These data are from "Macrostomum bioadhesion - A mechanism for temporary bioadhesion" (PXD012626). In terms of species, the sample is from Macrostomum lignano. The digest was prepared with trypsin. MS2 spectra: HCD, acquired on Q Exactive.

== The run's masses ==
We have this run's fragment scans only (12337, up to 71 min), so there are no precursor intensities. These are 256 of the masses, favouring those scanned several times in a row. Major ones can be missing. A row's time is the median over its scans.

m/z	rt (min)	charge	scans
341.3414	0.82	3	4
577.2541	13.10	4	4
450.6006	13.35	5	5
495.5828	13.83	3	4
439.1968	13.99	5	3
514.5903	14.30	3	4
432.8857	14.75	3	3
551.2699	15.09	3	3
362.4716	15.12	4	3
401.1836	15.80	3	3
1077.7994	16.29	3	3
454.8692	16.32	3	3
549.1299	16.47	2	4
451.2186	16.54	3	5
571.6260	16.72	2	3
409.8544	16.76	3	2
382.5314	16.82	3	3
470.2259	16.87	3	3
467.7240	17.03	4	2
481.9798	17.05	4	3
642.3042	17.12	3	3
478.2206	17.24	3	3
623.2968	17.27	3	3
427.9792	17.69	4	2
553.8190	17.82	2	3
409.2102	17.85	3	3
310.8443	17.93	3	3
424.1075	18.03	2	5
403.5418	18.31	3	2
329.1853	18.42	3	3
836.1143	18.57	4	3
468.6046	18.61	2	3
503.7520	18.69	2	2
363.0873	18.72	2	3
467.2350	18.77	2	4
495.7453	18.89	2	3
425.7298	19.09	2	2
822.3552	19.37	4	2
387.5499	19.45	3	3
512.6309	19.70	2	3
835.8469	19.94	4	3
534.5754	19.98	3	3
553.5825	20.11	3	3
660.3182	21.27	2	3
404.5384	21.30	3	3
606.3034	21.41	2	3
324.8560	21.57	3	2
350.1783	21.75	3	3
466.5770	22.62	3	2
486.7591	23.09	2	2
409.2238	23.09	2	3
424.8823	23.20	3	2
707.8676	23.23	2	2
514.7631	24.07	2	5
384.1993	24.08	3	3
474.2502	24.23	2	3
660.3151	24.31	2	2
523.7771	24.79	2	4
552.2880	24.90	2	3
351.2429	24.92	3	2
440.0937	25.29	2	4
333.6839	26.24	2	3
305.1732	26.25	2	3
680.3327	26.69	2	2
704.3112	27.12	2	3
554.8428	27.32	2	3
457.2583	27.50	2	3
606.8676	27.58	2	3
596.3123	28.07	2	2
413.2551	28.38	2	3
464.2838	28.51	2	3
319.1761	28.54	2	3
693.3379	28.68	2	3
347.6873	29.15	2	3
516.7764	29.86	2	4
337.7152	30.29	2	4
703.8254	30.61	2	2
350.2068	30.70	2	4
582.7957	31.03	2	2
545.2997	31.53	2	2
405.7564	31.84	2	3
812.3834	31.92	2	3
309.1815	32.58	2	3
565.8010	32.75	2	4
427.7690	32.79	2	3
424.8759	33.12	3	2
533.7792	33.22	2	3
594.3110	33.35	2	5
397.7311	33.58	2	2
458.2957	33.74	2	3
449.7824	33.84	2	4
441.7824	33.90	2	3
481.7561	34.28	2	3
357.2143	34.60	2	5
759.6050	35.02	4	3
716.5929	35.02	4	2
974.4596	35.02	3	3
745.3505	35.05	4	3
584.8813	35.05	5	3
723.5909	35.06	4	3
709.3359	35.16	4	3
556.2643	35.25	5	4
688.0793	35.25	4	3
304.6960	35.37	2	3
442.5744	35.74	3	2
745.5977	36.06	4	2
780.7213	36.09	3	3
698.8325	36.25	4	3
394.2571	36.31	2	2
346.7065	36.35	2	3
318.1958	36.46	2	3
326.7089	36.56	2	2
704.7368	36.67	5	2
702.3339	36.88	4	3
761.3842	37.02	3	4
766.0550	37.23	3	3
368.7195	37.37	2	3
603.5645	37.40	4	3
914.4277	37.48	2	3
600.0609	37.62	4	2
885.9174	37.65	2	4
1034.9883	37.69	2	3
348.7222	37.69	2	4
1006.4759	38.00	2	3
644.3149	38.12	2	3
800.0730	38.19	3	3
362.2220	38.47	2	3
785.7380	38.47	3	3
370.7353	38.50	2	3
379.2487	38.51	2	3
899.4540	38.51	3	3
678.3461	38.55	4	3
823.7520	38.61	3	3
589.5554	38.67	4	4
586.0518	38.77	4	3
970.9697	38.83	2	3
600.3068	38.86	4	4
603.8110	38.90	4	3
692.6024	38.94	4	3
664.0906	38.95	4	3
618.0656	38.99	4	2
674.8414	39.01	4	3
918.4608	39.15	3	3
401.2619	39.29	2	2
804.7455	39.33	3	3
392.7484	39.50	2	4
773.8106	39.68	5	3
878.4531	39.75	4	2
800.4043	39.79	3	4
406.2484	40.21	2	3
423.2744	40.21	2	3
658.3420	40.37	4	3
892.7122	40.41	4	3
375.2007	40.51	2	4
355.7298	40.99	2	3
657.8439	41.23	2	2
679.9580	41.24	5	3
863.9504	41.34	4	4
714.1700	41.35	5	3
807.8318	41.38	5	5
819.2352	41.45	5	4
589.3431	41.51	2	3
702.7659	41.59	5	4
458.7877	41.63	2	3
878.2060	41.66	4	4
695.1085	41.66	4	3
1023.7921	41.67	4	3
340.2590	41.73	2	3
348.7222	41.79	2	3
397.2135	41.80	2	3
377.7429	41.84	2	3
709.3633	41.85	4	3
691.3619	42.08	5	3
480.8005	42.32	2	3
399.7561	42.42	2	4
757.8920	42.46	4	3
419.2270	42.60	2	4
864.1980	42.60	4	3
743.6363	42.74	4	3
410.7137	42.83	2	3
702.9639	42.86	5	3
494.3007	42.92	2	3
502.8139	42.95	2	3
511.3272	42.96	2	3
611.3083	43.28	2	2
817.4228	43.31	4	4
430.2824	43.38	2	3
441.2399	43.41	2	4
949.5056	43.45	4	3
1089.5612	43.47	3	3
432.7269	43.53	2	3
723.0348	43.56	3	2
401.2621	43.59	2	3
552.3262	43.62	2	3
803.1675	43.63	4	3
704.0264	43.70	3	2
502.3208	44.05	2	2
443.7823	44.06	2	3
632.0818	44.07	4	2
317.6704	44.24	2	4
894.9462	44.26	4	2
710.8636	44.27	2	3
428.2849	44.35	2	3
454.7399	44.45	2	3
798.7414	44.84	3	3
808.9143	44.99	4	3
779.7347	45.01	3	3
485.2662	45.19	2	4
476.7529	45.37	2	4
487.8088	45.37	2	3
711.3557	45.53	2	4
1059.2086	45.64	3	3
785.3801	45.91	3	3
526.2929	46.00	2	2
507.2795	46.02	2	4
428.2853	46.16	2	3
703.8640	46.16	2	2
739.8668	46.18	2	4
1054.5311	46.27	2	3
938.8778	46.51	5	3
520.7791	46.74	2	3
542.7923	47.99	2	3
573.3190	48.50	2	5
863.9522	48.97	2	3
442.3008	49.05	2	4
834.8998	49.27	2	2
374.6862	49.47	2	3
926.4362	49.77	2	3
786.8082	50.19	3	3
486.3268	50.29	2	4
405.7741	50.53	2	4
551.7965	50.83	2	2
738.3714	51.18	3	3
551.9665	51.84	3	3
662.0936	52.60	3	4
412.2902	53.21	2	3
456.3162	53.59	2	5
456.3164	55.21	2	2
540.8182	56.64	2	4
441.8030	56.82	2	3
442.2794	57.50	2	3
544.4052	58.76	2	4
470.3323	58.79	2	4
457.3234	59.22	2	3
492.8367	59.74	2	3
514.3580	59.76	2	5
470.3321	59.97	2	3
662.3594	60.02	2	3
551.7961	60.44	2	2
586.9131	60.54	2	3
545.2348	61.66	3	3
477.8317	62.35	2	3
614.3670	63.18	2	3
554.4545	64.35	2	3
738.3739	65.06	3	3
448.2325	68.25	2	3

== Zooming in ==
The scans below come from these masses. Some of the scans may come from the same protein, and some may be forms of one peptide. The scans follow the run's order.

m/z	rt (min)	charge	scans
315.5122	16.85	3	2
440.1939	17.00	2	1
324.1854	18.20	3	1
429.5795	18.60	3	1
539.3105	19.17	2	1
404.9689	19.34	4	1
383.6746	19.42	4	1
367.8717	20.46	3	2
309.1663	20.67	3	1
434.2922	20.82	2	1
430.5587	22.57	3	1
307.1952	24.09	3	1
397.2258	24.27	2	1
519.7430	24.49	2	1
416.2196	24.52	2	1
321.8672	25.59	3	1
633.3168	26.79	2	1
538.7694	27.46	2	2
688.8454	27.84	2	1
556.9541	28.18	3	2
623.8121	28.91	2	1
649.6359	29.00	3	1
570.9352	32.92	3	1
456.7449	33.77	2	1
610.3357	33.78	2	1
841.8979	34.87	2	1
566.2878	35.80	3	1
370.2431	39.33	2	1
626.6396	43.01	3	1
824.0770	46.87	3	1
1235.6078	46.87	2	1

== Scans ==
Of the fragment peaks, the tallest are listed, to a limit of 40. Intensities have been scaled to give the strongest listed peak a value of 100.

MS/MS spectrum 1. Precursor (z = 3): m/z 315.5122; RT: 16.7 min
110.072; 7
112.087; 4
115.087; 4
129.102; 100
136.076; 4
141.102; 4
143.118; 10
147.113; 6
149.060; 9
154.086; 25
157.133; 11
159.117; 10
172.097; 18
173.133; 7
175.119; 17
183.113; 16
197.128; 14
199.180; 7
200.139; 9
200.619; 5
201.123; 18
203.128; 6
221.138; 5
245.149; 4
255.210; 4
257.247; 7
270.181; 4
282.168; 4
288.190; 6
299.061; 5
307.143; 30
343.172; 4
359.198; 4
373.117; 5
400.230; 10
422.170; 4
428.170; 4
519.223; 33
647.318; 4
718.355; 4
Peptide: ILAKPDC(cam)K, probability 99%
Source protein: a variant or close relative of VWFA domain-containing protein (A0A1I8G8D6)
Peak annotations: 129.102 is y1-H2O+, 147.113 is y1+, 199.180 is a2+, 307.143 is y2+, 422.170 is y3+, 519.223 is y4+, 647.318 is y5+, 718.355 is y6+

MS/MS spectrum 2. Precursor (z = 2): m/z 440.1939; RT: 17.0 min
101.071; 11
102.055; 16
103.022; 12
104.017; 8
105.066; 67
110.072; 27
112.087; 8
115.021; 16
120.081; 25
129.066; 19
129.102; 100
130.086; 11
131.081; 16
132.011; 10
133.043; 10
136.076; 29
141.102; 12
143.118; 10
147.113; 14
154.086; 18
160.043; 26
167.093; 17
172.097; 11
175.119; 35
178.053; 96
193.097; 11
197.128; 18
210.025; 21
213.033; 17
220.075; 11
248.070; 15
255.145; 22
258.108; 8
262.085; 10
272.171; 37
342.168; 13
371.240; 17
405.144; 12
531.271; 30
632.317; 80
Peptide: SC(cam)TC(cam)VPR, probability 90%
Source protein: VWFA domain-containing protein (A0A1I8G8D6)
Peak annotations: 112.087 is imm(R-NH3), 133.043 is imm(C(cam)), 175.119 is y1+, 220.075 is a2+, 248.070 is b2+, 255.145 is y2-NH3+, 272.171 is y2+, 371.240 is y3+, 531.271 is y4+, 632.317 is y5+

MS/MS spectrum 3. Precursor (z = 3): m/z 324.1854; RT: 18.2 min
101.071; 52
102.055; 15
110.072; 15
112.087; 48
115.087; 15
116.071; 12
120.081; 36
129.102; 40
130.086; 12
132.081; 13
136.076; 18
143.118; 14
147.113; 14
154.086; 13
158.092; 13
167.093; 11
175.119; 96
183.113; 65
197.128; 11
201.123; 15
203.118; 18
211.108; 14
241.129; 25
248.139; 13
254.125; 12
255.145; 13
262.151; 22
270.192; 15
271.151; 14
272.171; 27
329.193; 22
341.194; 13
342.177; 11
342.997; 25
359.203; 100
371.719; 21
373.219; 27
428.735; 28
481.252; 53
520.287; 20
Peptide: EVNRIPSR, probability 99%
Source protein: a variant or close relative of VWFA domain-containing protein (A0A1I8G8D6)
Peak annotations: 102.055 is a1+, 112.087 is imm(R-NH3), 158.092 is y1-NH3+, 175.119 is y1+, 201.123 is a2+, 211.108 is b2-H2O+, 241.129 is b4-H2O++, 262.151 is y2+, 341.194 is y3-H2O+, 342.177 is y3-NH3+, 359.203 is y3+, 371.719 is y6++, 481.252 is b4-H2O+

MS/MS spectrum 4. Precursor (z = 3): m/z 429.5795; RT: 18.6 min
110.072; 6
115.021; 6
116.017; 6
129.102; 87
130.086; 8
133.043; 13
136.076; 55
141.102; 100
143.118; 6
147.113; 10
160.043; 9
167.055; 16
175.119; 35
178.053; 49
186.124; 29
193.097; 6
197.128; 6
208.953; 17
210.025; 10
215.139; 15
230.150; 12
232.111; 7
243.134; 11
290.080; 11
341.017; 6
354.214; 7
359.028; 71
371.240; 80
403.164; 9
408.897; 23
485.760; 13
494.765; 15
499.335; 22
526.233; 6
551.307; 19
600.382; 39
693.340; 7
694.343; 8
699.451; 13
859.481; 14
Peptide: (cam)-KIEC(cam)VTKPVR, probability 70%; alternatively K(cam)IEC(cam)VTKPVR, probability 15%
Source protein: VWFA domain-containing protein (A0A1I8G8D6)
Peak annotations (best match): 133.043 is imm(C(cam)), 141.102 is b2-H2O++, 175.119 is y1+, 186.124 is b1+, 197.128 is int. PV, 215.139 is int. IE-CO, 230.150 is int. TK, 243.134 is int. IE, 290.080 is int. EC(cam), 354.214 is y3-NH3+, 371.240 is y3+, 403.164 is int. IEC(cam), 485.760 is y8-H2O++, 494.765 is y8++, 499.335 is y4+, 551.307 is y9++, 600.382 is y5+, 699.451 is y6+, 859.481 is y7+

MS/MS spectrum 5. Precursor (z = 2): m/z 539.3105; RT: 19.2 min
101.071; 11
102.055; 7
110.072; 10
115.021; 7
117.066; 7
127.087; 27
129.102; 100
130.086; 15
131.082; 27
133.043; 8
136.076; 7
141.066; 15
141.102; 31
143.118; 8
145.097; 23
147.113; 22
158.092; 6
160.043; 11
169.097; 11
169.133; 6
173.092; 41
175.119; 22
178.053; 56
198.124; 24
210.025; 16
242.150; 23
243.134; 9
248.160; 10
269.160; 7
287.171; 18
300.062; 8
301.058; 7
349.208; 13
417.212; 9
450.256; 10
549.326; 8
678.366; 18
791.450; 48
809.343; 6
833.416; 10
Peptide: (cam)-TKIEVTTTK, probability 65%; alternatively TK(cam)IEVTTTK, probability 5%
Source protein: VWFA domain-containing protein (A0A1I8G8D6), if the peptide is right
Peak annotations (best match): 102.055 is imm(E), 129.102 is y1-H2O+, 130.086 is y1-NH3+, 131.082 is a1+, 147.113 is y1+, 248.160 is y2+, 269.160 is b2-H2O+, 287.171 is b2+, 349.208 is y3+, 450.256 is y4+, 549.326 is y5+, 678.366 is y6+, 791.450 is y7+

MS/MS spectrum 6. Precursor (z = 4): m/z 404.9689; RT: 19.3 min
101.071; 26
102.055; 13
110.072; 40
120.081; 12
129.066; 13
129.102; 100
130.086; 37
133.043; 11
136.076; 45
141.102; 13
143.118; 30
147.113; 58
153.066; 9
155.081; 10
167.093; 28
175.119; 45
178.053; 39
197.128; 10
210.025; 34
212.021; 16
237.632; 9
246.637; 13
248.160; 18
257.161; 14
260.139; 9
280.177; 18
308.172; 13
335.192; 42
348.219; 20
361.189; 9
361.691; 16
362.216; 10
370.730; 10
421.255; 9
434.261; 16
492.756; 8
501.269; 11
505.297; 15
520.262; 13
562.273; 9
Peptide: KNRPNIC(cam)TQAVSTK, probability 99%
Source protein: VWFA domain-containing protein (A0A1I8G8D6)
Peak annotations: 101.071 is imm(Q), 129.102 is y1-H2O+, 130.086 is y1-NH3+, 133.043 is imm(C(cam)), 147.113 is y1+, 248.160 is y2+, 335.192 is y3+, 362.216 is b6++, 434.261 is y4+, 492.756 is b8++, 505.297 is y5+

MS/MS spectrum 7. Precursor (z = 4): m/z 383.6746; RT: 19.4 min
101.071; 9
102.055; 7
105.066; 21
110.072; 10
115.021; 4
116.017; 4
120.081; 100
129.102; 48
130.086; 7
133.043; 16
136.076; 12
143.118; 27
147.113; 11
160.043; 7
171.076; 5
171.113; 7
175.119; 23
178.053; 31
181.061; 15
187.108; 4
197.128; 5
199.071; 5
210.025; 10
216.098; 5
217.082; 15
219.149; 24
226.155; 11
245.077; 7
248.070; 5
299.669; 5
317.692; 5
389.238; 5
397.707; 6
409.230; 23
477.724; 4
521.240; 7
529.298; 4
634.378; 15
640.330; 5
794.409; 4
Peptide: FVDESC(cam)C(cam)PKPHR, probability 99%
Source protein: VWFA domain-containing protein (A0A1I8G8D6)
Peak annotations: 102.055 is imm(E), 110.072 is imm(H), 120.081 is imm(F), 133.043 is imm(C(cam)), 175.119 is y1+, 199.071 is int. ES-H2O, 217.082 is int. ES, 219.149 is a2+, 226.155 is int. PK, 245.077 is int. DE, 248.070 is int. SC(cam), 317.692 is y5++, 397.707 is y6++, 409.230 is y3+, 477.724 is y7++, 521.240 is y8++, 634.378 is y5+, 794.409 is y6+

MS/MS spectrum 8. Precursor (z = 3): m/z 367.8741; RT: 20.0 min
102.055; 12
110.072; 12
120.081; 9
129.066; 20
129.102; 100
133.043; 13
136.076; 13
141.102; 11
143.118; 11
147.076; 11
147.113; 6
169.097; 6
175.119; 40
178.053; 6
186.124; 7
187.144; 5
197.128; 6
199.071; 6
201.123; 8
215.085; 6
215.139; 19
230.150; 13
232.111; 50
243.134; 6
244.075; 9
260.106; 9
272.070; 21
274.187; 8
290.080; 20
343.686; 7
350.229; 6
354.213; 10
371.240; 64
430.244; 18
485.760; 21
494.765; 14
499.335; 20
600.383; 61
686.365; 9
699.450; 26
Peptide: IEC(cam)VTKPVR, probability 99%
Source protein: VWFA domain-containing protein (A0A1I8G8D6)
Peak annotations: 102.055 is imm(E), 133.043 is imm(C(cam)), 175.119 is y1+, 186.124 is y3++, 197.128 is int. PV, 201.123 is int. VT, 215.139 is a2+, 230.150 is int. TK, 232.111 is int. C(cam)V-CO, 243.134 is b2+, 260.106 is int. C(cam)V, 272.070 is int. EC(cam)-H2O, 274.187 is y2+, 290.080 is int. EC(cam), 350.229 is y6++, 354.213 is y3-NH3+, 371.240 is y3+, 430.244 is y7++, 485.760 is y8-H2O++, 494.765 is y8++, 499.335 is y4+, 600.383 is y5+, 699.450 is y6+

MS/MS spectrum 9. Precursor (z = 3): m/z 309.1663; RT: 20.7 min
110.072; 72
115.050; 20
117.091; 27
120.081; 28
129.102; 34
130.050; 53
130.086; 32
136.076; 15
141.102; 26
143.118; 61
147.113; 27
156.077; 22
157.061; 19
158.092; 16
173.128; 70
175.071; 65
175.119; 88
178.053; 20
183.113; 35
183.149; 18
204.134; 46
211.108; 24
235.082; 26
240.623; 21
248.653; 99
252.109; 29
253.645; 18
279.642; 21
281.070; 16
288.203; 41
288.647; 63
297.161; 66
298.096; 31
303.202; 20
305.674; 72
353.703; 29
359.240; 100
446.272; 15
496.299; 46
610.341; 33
Peptide: DSLNHALR, probability 99%
Source protein: Uncharacterized protein (BOX15_Mlig010068g1, A0A267E1T4)
Peak annotations: 110.072 is imm(H), 158.092 is y1-NH3+, 175.071 is a2+, 175.119 is y1+, 248.653 is y4++, 252.109 is int. NH, 288.203 is y2+, 297.161 is y5-NH3++, 305.674 is y5++, 353.703 is y6-NH3++, 359.240 is y3+, 496.299 is y4+, 610.341 is y5+

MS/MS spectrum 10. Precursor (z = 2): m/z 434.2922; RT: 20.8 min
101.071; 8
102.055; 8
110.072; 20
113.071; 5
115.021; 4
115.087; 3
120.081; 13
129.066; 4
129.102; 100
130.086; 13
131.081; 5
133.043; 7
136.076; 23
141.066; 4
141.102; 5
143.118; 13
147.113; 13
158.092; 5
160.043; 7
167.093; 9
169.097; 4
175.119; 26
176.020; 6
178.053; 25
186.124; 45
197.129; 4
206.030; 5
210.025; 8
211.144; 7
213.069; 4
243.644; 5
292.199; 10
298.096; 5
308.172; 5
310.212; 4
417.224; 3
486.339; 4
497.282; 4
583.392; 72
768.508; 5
Peptide: VGKPLVVR, probability 75%
Source protein: a variant or close relative of VWFA domain-containing protein (A0A1I8G8D6), if the peptide is right
Peak annotations: 129.102 is a2+, 158.092 is y1-NH3+, 175.119 is y1+, 186.124 is int. GK, 211.144 is int. PL, 292.199 is y5++, 310.212 is int. PLV, 486.339 is y4+, 583.392 is y5+, 768.508 is y7+

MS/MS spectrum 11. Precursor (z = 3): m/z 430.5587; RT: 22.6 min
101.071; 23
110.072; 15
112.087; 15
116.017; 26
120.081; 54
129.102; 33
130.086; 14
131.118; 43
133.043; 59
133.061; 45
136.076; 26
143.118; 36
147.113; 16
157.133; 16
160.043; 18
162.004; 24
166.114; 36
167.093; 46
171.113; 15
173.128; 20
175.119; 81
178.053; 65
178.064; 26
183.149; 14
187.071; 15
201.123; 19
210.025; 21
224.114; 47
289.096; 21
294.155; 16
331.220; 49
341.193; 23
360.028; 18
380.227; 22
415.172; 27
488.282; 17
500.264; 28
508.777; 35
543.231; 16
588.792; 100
Peptide: IC(cam)QETVIDRR, probability 99%
Source protein: VWFA domain-containing protein (A0A1I8G8D6)
Peak annotations: 101.071 is imm(Q), 112.087 is imm(R-NH3), 133.043 is imm(C(cam)), 166.114 is y2++, 175.119 is y1+, 331.220 is y2+, 380.227 is y6++, 500.264 is y8-NH3++, 508.777 is y8++, 588.792 is y9++

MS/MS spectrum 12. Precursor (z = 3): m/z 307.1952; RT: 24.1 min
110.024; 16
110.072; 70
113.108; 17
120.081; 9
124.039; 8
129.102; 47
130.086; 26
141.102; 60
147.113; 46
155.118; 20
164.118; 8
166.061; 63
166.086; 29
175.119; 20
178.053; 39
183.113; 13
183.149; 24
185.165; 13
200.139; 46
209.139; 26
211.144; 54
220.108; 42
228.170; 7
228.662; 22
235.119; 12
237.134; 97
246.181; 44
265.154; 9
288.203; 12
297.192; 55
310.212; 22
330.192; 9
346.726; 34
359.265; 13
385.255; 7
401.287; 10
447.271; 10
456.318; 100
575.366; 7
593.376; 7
Peptide: NIVHPLVK, probability 99%
Source protein: VWFA domain-containing protein (A0A1I8G8D6)
Peak annotations: 110.072 is imm(H), 129.102 is y1-H2O+, 130.086 is y1-NH3+, 147.113 is y1+, 200.139 is a2+, 228.170 is y2-H2O+, 228.662 is y4++, 246.181 is y2+, 297.192 is y5++, 310.212 is int. PLV, 346.726 is y6++, 359.265 is y3+, 447.271 is int. IVHP, 456.318 is y4+, 593.376 is y5+

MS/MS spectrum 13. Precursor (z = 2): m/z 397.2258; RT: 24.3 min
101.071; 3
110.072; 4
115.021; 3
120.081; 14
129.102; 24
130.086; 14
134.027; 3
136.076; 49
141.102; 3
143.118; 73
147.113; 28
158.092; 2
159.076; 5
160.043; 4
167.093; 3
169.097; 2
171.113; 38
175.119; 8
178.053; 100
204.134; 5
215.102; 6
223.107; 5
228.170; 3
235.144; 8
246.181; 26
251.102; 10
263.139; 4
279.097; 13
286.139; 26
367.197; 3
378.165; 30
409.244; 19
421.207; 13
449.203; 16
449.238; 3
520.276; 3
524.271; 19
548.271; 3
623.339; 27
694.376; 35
Peptide: VAVDYVK, probability 99%
Source protein: a variant or close relative of VWFA domain-containing protein (A0A1I8G8D6)
Peak annotations: 129.102 is y1-H2O+, 130.086 is y1-NH3+, 136.076 is imm(Y), 143.118 is a2+, 147.113 is y1+, 171.113 is b2+, 215.102 is int. VD, 228.170 is y2-H2O+, 235.144 is int. YV-CO, 246.181 is y2+, 251.102 is int. DY-CO, 263.139 is int. YV, 279.097 is int. DY, 286.139 is int. AVD, 367.197 is b4-H2O+, 378.165 is int. VDY, 409.244 is y3+, 449.203 is int. AVDY, 520.276 is a5+, 524.271 is y4+, 548.271 is b5+, 623.339 is y5+, 694.376 is y6+

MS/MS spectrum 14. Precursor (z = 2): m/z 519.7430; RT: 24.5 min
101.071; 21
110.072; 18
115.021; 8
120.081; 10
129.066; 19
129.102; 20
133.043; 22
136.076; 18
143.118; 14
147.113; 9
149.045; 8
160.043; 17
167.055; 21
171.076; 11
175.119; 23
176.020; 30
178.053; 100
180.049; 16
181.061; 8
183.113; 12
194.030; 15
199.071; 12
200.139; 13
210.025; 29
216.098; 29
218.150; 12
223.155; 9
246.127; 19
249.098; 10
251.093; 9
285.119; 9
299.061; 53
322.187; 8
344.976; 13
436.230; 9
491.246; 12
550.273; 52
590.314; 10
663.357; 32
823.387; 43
Peptide: TNC(cam)INNFR, probability 99%
Source protein: VWFA domain-containing protein (A0A1I8G8D6)
Peak annotations: 120.081 is imm(F), 133.043 is imm(C(cam)), 175.119 is y1+, 199.071 is b2-NH3+, 216.098 is b2+, 322.187 is y2+, 436.230 is y3+, 550.273 is y4+, 663.357 is y5+, 823.387 is y6+

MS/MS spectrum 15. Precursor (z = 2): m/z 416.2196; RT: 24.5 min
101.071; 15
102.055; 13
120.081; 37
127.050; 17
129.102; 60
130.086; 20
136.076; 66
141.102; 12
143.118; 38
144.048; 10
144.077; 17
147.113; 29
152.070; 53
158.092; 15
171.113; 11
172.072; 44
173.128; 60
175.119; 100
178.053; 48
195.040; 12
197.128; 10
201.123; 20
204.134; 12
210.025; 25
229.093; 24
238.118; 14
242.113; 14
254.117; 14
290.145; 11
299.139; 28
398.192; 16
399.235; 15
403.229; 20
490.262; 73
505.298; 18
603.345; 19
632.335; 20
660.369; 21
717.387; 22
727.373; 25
Peptide: NGGLSLDR, probability 99%
Source protein: a variant or close relative of VWFA domain-containing protein (A0A1I8G8D6)
Peak annotations: 144.077 is a2+, 158.092 is y1-NH3+, 172.072 is b2+, 175.119 is y1+, 229.093 is b3+, 290.145 is y2+, 403.229 is y3+, 490.262 is y4+, 603.345 is y5+, 660.369 is y6+, 717.387 is y7+

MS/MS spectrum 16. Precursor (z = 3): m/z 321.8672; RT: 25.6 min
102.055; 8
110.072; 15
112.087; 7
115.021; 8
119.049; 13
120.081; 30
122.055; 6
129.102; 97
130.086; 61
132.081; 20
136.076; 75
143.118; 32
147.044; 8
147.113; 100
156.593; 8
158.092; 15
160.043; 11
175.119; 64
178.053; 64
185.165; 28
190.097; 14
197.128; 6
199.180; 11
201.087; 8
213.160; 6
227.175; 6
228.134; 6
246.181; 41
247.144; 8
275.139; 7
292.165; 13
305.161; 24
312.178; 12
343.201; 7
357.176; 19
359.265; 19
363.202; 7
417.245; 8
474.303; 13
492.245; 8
Peptide: YKAEILVK, probability 99%
Source protein: a variant or close relative of VWFA domain-containing protein (A0A1I8G8D6)
Peak annotations: 102.055 is imm(E), 129.102 is y1-H2O+, 130.086 is y1-NH3+, 136.076 is imm(Y), 147.113 is y1+, 246.181 is y2+, 275.139 is b2-NH3+, 292.165 is b2+, 359.265 is y3+, 363.202 is b3+, 492.245 is b4+

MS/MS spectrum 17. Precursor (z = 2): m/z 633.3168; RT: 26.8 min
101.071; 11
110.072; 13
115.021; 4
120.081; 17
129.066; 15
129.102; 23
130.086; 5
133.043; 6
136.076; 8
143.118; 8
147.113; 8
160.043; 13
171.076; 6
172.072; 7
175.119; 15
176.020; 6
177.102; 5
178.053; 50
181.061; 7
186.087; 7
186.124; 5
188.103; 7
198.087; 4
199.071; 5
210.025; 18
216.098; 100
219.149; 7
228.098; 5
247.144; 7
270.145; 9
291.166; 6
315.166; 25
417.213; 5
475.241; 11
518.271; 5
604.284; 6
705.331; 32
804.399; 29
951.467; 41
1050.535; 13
Peptide: TNVFVTEHYR, probability 99%
Source protein: VWFA domain-containing protein (A0A1I8G8D6)
Peak annotations: 110.072 is imm(H), 120.081 is imm(F), 136.076 is imm(Y), 175.119 is y1+, 188.103 is a2+, 198.087 is b2-H2O+, 199.071 is b2-NH3+, 216.098 is b2+, 219.149 is int. VF-CO, 247.144 is int. VF, 315.166 is b3+, 475.241 is y3+, 604.284 is y4+, 705.331 is y5+, 804.399 is y6+, 951.467 is y7+, 1050.535 is y8+

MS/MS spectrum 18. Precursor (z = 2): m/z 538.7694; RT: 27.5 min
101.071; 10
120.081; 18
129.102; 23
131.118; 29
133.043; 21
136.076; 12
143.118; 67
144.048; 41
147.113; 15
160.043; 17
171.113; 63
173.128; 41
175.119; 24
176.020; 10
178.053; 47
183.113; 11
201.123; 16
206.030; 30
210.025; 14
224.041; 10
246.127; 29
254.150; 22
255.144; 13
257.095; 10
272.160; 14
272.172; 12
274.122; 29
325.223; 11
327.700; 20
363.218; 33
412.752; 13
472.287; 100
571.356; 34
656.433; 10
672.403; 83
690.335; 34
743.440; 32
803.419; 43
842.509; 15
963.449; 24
Peptide: IC(cam)INQC(cam)IR, probability 80%
Source protein: VWFA domain-containing protein (A0A1I8G8D6), if the peptide is right
Peak annotations: 101.071 is imm(Q), 133.043 is imm(C(cam)), 175.119 is y1+, 246.127 is a2+, 274.122 is b2+, 690.335 is y5+, 803.419 is y6+, 963.449 is y7+

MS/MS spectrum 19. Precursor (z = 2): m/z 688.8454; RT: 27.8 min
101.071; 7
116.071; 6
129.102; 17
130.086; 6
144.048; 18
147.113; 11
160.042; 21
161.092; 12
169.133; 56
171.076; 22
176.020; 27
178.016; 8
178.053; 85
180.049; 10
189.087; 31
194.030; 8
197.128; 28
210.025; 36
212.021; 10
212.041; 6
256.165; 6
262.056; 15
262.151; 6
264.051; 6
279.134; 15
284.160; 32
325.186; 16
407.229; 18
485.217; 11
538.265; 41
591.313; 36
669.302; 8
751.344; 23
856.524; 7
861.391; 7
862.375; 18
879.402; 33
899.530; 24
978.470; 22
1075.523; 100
Peptide: STIPVQC(cam)PSPYK, probability 99%
Source protein: VWFA domain-containing protein (A0A1I8G8D6)
Peak annotations: 101.071 is imm(Q), 129.102 is y1-H2O+, 130.086 is y1-NH3+, 147.113 is y1+, 161.092 is a2+, 169.133 is int. PV-CO, 171.076 is b2-H2O+, 189.087 is b2+, 197.128 is int. PV, 284.160 is b3-H2O+, 325.186 is int. PVQ, 407.229 is y3+, 485.217 is int. PVQC(cam), 538.265 is y9++, 591.313 is y5+, 669.302 is int. PVQC(cam)PS, 751.344 is y6+, 861.391 is y7-H2O+, 862.375 is y7-NH3+, 879.402 is y7+, 978.470 is y8+, 1075.523 is y9+

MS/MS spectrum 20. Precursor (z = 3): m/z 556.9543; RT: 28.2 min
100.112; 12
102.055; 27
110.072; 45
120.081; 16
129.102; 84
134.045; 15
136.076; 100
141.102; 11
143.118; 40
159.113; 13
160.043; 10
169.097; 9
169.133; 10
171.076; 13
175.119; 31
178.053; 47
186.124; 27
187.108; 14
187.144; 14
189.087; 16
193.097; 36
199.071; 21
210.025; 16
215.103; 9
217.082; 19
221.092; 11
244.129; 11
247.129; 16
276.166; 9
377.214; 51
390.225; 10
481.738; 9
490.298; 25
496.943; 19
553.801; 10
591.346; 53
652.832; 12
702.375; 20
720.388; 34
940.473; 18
Peptide: VDKESGIGYETITTR, probability 99%
Source protein: VWFA domain-containing protein (A0A1I8G8D6)
Peak annotations: 102.055 is imm(E), 136.076 is imm(Y), 175.119 is y1+, 187.108 is a2+, 215.103 is b2+, 276.166 is y2+, 377.214 is y3+, 490.298 is y4+, 591.346 is y5+, 702.375 is y6-H2O+, 720.388 is y6+, 940.473 is y8+

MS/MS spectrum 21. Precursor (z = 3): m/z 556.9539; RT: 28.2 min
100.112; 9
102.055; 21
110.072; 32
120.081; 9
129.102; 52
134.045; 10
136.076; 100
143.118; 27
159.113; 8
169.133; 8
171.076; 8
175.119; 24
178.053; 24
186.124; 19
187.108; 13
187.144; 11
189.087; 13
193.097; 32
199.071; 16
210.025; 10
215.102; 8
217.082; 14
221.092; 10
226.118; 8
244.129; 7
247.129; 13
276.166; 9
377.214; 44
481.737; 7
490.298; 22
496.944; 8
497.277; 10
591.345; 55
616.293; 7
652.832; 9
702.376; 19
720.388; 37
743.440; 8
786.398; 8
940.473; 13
The same precursor as scan 20 and at about the same time. The peaks in common include that scan's b2+, y1+, y2+, y3+, y4+, y5+, y6+ and y8+.
Peptide: VDKESGIGYETITTR, probability 99%
Source protein: VWFA domain-containing protein (A0A1I8G8D6)
Peak annotations: 102.055 is imm(E), 136.076 is imm(Y), 175.119 is y1+, 187.108 is a2+, 189.087 is int. ES-CO, 193.097 is int. GY-CO, 199.071 is int. ES-H2O, 215.102 is b2+, 217.082 is int. ES, 221.092 is int. GY, 244.129 is int. DK, 276.166 is y2+, 377.214 is y3+, 490.298 is y4+, 591.345 is y5+, 616.293 is b6+, 702.376 is y6-H2O+, 720.388 is y6+, 786.398 is b8+, 940.473 is y8+

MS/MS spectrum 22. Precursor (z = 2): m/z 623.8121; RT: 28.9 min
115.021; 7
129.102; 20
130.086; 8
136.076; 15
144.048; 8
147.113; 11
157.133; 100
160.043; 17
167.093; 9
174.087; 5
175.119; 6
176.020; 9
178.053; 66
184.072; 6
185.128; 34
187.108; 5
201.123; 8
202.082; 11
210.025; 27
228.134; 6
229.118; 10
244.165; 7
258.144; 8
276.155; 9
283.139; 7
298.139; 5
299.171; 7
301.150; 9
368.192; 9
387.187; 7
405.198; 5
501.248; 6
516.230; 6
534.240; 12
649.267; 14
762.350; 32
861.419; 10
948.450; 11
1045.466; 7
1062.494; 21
Peptide: AINSVLDEEEK, probability 99%
Source protein: VWFA domain-containing protein (A0A1I8G8D6)
Peak annotations: 129.102 is y1-H2O+, 130.086 is y1-NH3+, 147.113 is y1+, 157.133 is a2+, 174.087 is int. NS-CO, 184.072 is int. NS-H2O, 185.128 is b2+, 187.108 is int. SV, 201.123 is int. LD-CO, 202.082 is int. NS, 228.134 is int. IN, 229.118 is int. LD, 258.144 is y2-H2O+, 276.155 is y2+, 283.139 is int. NSV-H2O, 299.171 is b3+, 301.150 is int. NSV, 368.192 is b4-H2O+, 387.187 is y3-H2O+, 405.198 is y3+, 516.230 is y4-H2O+, 534.240 is y4+, 649.267 is y5+, 762.350 is y6+, 861.419 is y7+, 948.450 is y8+, 1045.466 is y9-NH3+, 1062.494 is y9+

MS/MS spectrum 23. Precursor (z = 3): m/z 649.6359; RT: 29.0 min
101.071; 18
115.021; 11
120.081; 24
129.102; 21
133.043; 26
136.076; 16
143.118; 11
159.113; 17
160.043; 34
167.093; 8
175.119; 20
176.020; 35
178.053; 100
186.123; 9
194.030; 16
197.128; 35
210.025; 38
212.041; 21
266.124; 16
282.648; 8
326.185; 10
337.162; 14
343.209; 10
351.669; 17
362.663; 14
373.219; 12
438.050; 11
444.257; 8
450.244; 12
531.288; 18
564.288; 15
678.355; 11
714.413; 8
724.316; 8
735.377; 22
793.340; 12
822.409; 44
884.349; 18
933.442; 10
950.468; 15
Peptide: (cam)-AHAINC(cam)C(cam)LQSGFSTPAR, probability 50%; alternatively AH(cam)AINC(cam)C(cam)LQSGFSTPAR, probability 20%
Source protein: VWFA domain-containing protein (A0A1I8G8D6), if the peptide is right
Peak annotations (best match): 101.071 is a1+, 120.081 is imm(F), 133.043 is imm(C(cam)), 175.119 is y1+, 266.124 is b2+, 282.648 is b5++, 326.185 is y3-NH3+, 337.162 is b3+, 343.209 is y3+, 362.663 is b6++, 444.257 is y4+, 450.244 is b4+, 531.288 is y5+, 564.288 is b5+, 678.355 is y6+, 724.316 is b6+, 735.377 is y7+, 822.409 is y8+, 884.349 is b7+, 933.442 is y9-NH3+, 950.468 is y9+

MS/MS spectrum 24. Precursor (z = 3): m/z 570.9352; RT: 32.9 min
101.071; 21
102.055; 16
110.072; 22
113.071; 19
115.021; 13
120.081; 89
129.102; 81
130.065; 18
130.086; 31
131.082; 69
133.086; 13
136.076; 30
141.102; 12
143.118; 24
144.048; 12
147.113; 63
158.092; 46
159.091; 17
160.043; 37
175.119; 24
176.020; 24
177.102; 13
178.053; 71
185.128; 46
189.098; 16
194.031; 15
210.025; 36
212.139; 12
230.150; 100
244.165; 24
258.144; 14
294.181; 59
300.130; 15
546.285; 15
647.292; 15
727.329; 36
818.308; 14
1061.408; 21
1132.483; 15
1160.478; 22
Peptide: (cam)-TVSC(cam)DSRPDGWVFK, probability 30%
Source protein: VWFA domain-containing protein (A0A1I8G8D6), if the peptide is right
Peak annotations: 120.081 is imm(F), 129.102 is y1-H2O+, 130.086 is y1-NH3+, 131.082 is a1+, 147.113 is y1+, 159.091 is imm(W), 230.150 is a2+, 258.144 is b2+, 294.181 is y2+, 546.285 is y9++, 727.329 is y12++

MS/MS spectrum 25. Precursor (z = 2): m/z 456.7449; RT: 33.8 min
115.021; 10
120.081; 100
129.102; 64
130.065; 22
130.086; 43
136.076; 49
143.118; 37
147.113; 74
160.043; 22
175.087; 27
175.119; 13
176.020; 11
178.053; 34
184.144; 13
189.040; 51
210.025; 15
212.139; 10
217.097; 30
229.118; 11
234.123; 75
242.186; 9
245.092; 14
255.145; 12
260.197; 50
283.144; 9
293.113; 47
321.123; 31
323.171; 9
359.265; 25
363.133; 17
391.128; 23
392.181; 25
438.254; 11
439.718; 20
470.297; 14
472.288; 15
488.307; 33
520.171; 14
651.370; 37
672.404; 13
Peptide: NFYEVLK, probability 99%
Source protein: VWFA domain-containing protein (A0A1I8G8D6)
Peak annotations: 120.081 is imm(F), 129.102 is y1-H2O+, 130.086 is y1-NH3+, 136.076 is imm(Y), 147.113 is y1+, 229.118 is int. EV, 234.123 is a2+, 242.186 is y2-H2O+, 245.092 is b2-NH3+, 260.197 is y2+, 293.113 is int. YE, 359.265 is y3+, 392.181 is int. YEV, 470.297 is y4-H2O+, 488.307 is y4+, 651.370 is y5+

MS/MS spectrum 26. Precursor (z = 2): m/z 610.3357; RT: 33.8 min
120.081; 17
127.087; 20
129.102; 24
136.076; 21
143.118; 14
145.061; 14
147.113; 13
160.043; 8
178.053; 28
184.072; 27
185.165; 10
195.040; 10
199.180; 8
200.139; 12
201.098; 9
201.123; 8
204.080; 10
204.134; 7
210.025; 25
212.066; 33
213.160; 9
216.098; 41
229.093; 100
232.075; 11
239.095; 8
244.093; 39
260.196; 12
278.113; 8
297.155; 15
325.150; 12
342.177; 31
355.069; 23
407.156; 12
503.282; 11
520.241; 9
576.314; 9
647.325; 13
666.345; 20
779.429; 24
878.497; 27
Peptide: NNIVIYNELK, probability 99%
Source protein: VWFA domain-containing protein (A0A1I8G8D6)
Peak annotations: 129.102 is y1-H2O+, 136.076 is imm(Y), 147.113 is y1+, 185.165 is int. IV-CO, 201.098 is a2+, 212.066 is b2-NH3+, 213.160 is int. IV, 216.098 is int. NE-CO, 229.093 is b2+, 244.093 is int. NE, 260.196 is y2+, 278.113 is int. YN, 325.150 is b3-NH3+, 342.177 is b3+, 407.156 is int. YNE, 503.282 is y4+, 520.241 is int. IYNE, 666.345 is y5+, 779.429 is y6+, 878.497 is y7+

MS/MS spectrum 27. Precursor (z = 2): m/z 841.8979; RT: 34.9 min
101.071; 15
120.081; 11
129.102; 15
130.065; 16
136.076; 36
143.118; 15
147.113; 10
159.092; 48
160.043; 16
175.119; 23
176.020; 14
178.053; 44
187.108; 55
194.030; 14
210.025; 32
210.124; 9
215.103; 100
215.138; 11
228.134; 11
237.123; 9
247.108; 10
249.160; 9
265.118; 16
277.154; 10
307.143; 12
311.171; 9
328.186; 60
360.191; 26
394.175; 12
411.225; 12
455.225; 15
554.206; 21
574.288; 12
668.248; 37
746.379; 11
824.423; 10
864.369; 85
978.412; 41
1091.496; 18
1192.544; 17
Peptide: DVIYTLNPVNC(cam)SC(cam)K, probability 99%
Source protein: VWFA domain-containing protein (A0A1I8G8D6)
Peak annotations: 129.102 is y1-H2O+, 136.076 is imm(Y), 147.113 is y1+, 187.108 is a2+, 215.103 is b2+, 215.138 is int. TL, 228.134 is int. LN, 237.123 is int. YT-CO, 247.108 is int. YT-H2O, 249.160 is int. IY-CO, 265.118 is int. YT, 277.154 is int. IY, 307.143 is y2+, 311.171 is int. NPV, 328.186 is b3+, 394.175 is y3+, 554.206 is y4+, 574.288 is b5-H2O+, 668.248 is y5+, 864.369 is y7+, 978.412 is y8+, 1091.496 is y9+, 1192.544 is y10+

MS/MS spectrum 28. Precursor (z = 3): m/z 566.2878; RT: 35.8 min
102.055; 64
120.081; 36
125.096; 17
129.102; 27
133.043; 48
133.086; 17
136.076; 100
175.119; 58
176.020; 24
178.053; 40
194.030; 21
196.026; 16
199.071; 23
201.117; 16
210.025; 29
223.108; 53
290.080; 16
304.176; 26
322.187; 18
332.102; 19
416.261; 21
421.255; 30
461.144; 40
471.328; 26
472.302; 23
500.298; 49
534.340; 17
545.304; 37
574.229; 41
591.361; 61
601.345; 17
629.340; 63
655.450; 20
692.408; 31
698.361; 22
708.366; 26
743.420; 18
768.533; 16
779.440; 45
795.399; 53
Peptide: RFPVEC(cam)ESTGLVFR, probability 99%
Source protein: VWFA domain-containing protein (A0A1I8G8D6)
Peak annotations: 102.055 is imm(E), 120.081 is imm(F), 133.043 is imm(C(cam)), 175.119 is y1+, 201.117 is b3++, 304.176 is b2+, 322.187 is y2+, 421.255 is y3+, 472.302 is a4+, 500.298 is b4+, 534.340 is y4+, 591.361 is y5+, 601.345 is a5+, 629.340 is b5+, 692.408 is y6+, 779.440 is y7+

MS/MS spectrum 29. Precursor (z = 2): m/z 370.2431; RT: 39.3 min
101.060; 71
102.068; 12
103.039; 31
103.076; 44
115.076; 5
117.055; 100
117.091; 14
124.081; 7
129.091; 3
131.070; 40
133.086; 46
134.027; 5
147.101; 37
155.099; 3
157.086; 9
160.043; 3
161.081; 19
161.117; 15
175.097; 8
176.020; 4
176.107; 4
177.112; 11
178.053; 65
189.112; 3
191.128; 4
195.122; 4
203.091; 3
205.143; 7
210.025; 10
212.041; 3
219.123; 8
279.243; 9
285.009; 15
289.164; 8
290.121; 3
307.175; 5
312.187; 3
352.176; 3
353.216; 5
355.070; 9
Peptide: unassigned

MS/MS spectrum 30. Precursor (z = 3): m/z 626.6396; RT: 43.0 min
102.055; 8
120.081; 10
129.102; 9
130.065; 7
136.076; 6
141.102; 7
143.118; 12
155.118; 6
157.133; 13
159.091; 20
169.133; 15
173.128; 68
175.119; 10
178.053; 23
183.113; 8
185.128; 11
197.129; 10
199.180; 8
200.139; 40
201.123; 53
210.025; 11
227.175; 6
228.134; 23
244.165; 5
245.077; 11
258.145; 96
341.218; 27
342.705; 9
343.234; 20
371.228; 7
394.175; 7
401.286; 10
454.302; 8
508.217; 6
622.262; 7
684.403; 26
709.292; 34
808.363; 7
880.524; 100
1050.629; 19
Peptide: NILIWSVDEVSNNC(cam)SK, probability 99%
Source protein: VWFA domain-containing protein (A0A1I8G8D6)
Peak annotations: 102.055 is imm(E), 129.102 is y1-H2O+, 159.091 is imm(W), 200.139 is a2+, 228.134 is b2+, 341.218 is b3+, 394.175 is y3+, 454.302 is b4+, 508.217 is y4+, 622.262 is y5+, 709.292 is y6+, 808.363 is y7+
Likely interfering peptide: TVGLPVPADLLR, 2+, precursor 625.88. Ions: 175.119 is y1+, 201.123 is b2+, 258.145 is b3+, 371.228 is b4+, 401.286 is y3+, 684.403 is y6+, 880.524 is y8+, 1050.629 is y10+

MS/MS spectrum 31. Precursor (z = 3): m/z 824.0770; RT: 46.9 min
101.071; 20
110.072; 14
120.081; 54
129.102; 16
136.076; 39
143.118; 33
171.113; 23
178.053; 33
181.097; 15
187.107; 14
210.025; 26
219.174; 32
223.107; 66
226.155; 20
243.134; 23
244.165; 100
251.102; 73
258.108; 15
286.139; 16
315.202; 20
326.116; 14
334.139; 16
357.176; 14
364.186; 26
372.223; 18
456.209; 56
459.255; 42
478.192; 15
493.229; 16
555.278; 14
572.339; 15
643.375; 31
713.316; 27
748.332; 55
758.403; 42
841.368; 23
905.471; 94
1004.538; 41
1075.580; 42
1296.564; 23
Peptide: SYIEGYQPTAADVAVFDALSGAPK, probability 99%
Source protein: Uncharacterized protein (BOX15_Mlig010068g1, A0A267E1T4)
Peak annotations: 101.071 is imm(Q), 120.081 is imm(F), 129.102 is y1-H2O+, 136.076 is imm(Y), 143.118 is int. VA-CO, 171.113 is int. VA, 223.107 is a2+, 226.155 is y2-H2O+, 243.134 is int. IE, 244.165 is y2+, 251.102 is b2+, 258.108 is int. AAD, 286.139 is int. ADV, 315.202 is y3+, 334.139 is int. FDA, 357.176 is int. AADV, 364.186 is b3+, 372.223 is y4+, 456.209 is int. PTAAD, 459.255 is y5+, 478.192 is int. EGYQ, 493.229 is b4+, 555.278 is int. PTAADV, 572.339 is y6+, 643.375 is y7+, 713.316 is b6+, 758.403 is y8+, 841.368 is b7+, 905.471 is y9+, 1004.538 is y10+, 1075.580 is y11+, 1296.564 is b12+

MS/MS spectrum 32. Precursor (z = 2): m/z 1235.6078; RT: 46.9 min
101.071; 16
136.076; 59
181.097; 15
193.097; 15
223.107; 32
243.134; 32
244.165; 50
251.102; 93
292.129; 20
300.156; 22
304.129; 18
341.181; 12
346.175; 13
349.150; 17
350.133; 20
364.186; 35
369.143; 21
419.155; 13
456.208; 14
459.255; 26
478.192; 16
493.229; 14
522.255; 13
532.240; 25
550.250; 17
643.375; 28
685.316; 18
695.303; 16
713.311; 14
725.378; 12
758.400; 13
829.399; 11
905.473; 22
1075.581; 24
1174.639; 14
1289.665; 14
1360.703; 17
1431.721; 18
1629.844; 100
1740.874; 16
The same neutral mass as scan 31, in a different charge state and at about the same time. Recurring here: scan 31's b4+, b6+, y2+, y5+, y7+, y8+, y9+ and y11+.
Peptide: SYIEGYQPTAADVAVFDALSGAPK, probability 99%
Source protein: Uncharacterized protein (BOX15_Mlig010068g1, A0A267E1T4)
Peak annotations: 101.071 is imm(Q), 136.076 is imm(Y), 223.107 is a2+, 243.134 is int. IE, 244.165 is y2+, 251.102 is b2+, 292.129 is int. YQ, 300.156 is int. IEG, 341.181 is int. PTAA, 346.175 is b3-H2O+, 349.150 is int. GYQ, 350.133 is int. EGY, 364.186 is b3+, 456.208 is int. PTAAD, 459.255 is y5+, 478.192 is int. EGYQ, 493.229 is b4+, 522.255 is a5+, 532.240 is b5-H2O+, 550.250 is b5+, 643.375 is y7+, 685.316 is a6+, 695.303 is b6-H2O+, 713.311 is b6+, 758.400 is y8+, 905.473 is y9+, 1075.581 is y11+, 1174.639 is y12+, 1289.665 is y13+, 1360.703 is y14+, 1629.844 is y17+, 1740.874 is y18-NH3+

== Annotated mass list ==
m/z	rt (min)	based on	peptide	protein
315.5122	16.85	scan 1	ILAKPDC(cam)K	a variant or close relative of VWFA domain-containing protein (A0A1I8G8D6)
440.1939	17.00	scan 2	SC(cam)TC(cam)VPR	VWFA domain-containing protein (A0A1I8G8D6)
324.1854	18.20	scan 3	EVNRIPSR	a variant or close relative of VWFA domain-containing protein (A0A1I8G8D6)
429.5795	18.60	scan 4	(cam)-KIEC(cam)VTKPVR (site uncertain)	VWFA domain-containing protein (A0A1I8G8D6)
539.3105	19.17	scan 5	(cam)-TKIEVTTTK (uncertain)	VWFA domain-containing protein (A0A1I8G8D6), if the peptide is right
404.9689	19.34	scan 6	KNRPNIC(cam)TQAVSTK	VWFA domain-containing protein (A0A1I8G8D6)
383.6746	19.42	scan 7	FVDESC(cam)C(cam)PKPHR	VWFA domain-containing protein (A0A1I8G8D6)
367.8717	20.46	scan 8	IEC(cam)VTKPVR	VWFA domain-containing protein (A0A1I8G8D6)
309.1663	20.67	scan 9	DSLNHALR	Uncharacterized protein (A0A267E1T4)
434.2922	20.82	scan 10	VGKPLVVR (uncertain)	a variant or close relative of VWFA domain-containing protein (A0A1I8G8D6), if the peptide is right
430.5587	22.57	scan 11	IC(cam)QETVIDRR	VWFA domain-containing protein (A0A1I8G8D6)
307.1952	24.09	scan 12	NIVHPLVK	VWFA domain-containing protein (A0A1I8G8D6)
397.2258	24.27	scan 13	VAVDYVK	a variant or close relative of VWFA domain-containing protein (A0A1I8G8D6)
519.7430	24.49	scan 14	TNC(cam)INNFR	VWFA domain-containing protein (A0A1I8G8D6)
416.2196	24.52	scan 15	NGGLSLDR	a variant or close relative of VWFA domain-containing protein (A0A1I8G8D6)
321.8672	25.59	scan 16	YKAEILVK	a variant or close relative of VWFA domain-containing protein (A0A1I8G8D6)
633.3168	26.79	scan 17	TNVFVTEHYR	VWFA domain-containing protein (A0A1I8G8D6)
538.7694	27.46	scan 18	IC(cam)INQC(cam)IR (uncertain)	VWFA domain-containing protein (A0A1I8G8D6), if the peptide is right
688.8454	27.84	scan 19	STIPVQC(cam)PSPYK	VWFA domain-containing protein (A0A1I8G8D6)
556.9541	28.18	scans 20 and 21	VDKESGIGYETITTR	VWFA domain-containing protein (A0A1I8G8D6)
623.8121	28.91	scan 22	AINSVLDEEEK	VWFA domain-containing protein (A0A1I8G8D6)
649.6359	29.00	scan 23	(cam)-AHAINC(cam)C(cam)LQSGFSTPAR (uncertain)	VWFA domain-containing protein (A0A1I8G8D6), if the peptide is right
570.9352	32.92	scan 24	(cam)-TVSC(cam)DSRPDGWVFK (only a guess)	VWFA domain-containing protein (A0A1I8G8D6), if the peptide is right
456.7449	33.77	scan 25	NFYEVLK	VWFA domain-containing protein (A0A1I8G8D6)
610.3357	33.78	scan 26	NNIVIYNELK	VWFA domain-containing protein (A0A1I8G8D6)
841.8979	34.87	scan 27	DVIYTLNPVNC(cam)SC(cam)K	VWFA domain-containing protein (A0A1I8G8D6)
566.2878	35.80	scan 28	RFPVEC(cam)ESTGLVFR	VWFA domain-containing protein (A0A1I8G8D6)
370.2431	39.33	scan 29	not assigned	-
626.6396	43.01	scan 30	NILIWSVDEVSNNC(cam)SK	VWFA domain-containing protein (A0A1I8G8D6)
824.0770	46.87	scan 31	SYIEGYQPTAADVAVFDALSGAPK	Uncharacterized protein (A0A267E1T4)
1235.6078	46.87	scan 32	SYIEGYQPTAADVAVFDALSGAPK	Uncharacterized protein (A0A267E1T4)

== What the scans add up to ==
- Scans 1, 2, 3, 4, 6, 7, 8, 11, 12, 13, 14, 15, 16, 17, 19, 20, 21, 22, 25, 26, 27, 28 and 30: 22 peptides of VWFA domain-containing protein (A0A1I8G8D6) or of its close relatives. Scans 5, 10, 18, 23 and 24 may belong here too.
- Scans 9, 31 and 32: 2 peptides of Uncharacterized protein (BOX15_Mlig010068g1, A0A267E1T4). These scans cover residues 23-54 of its 213 residues.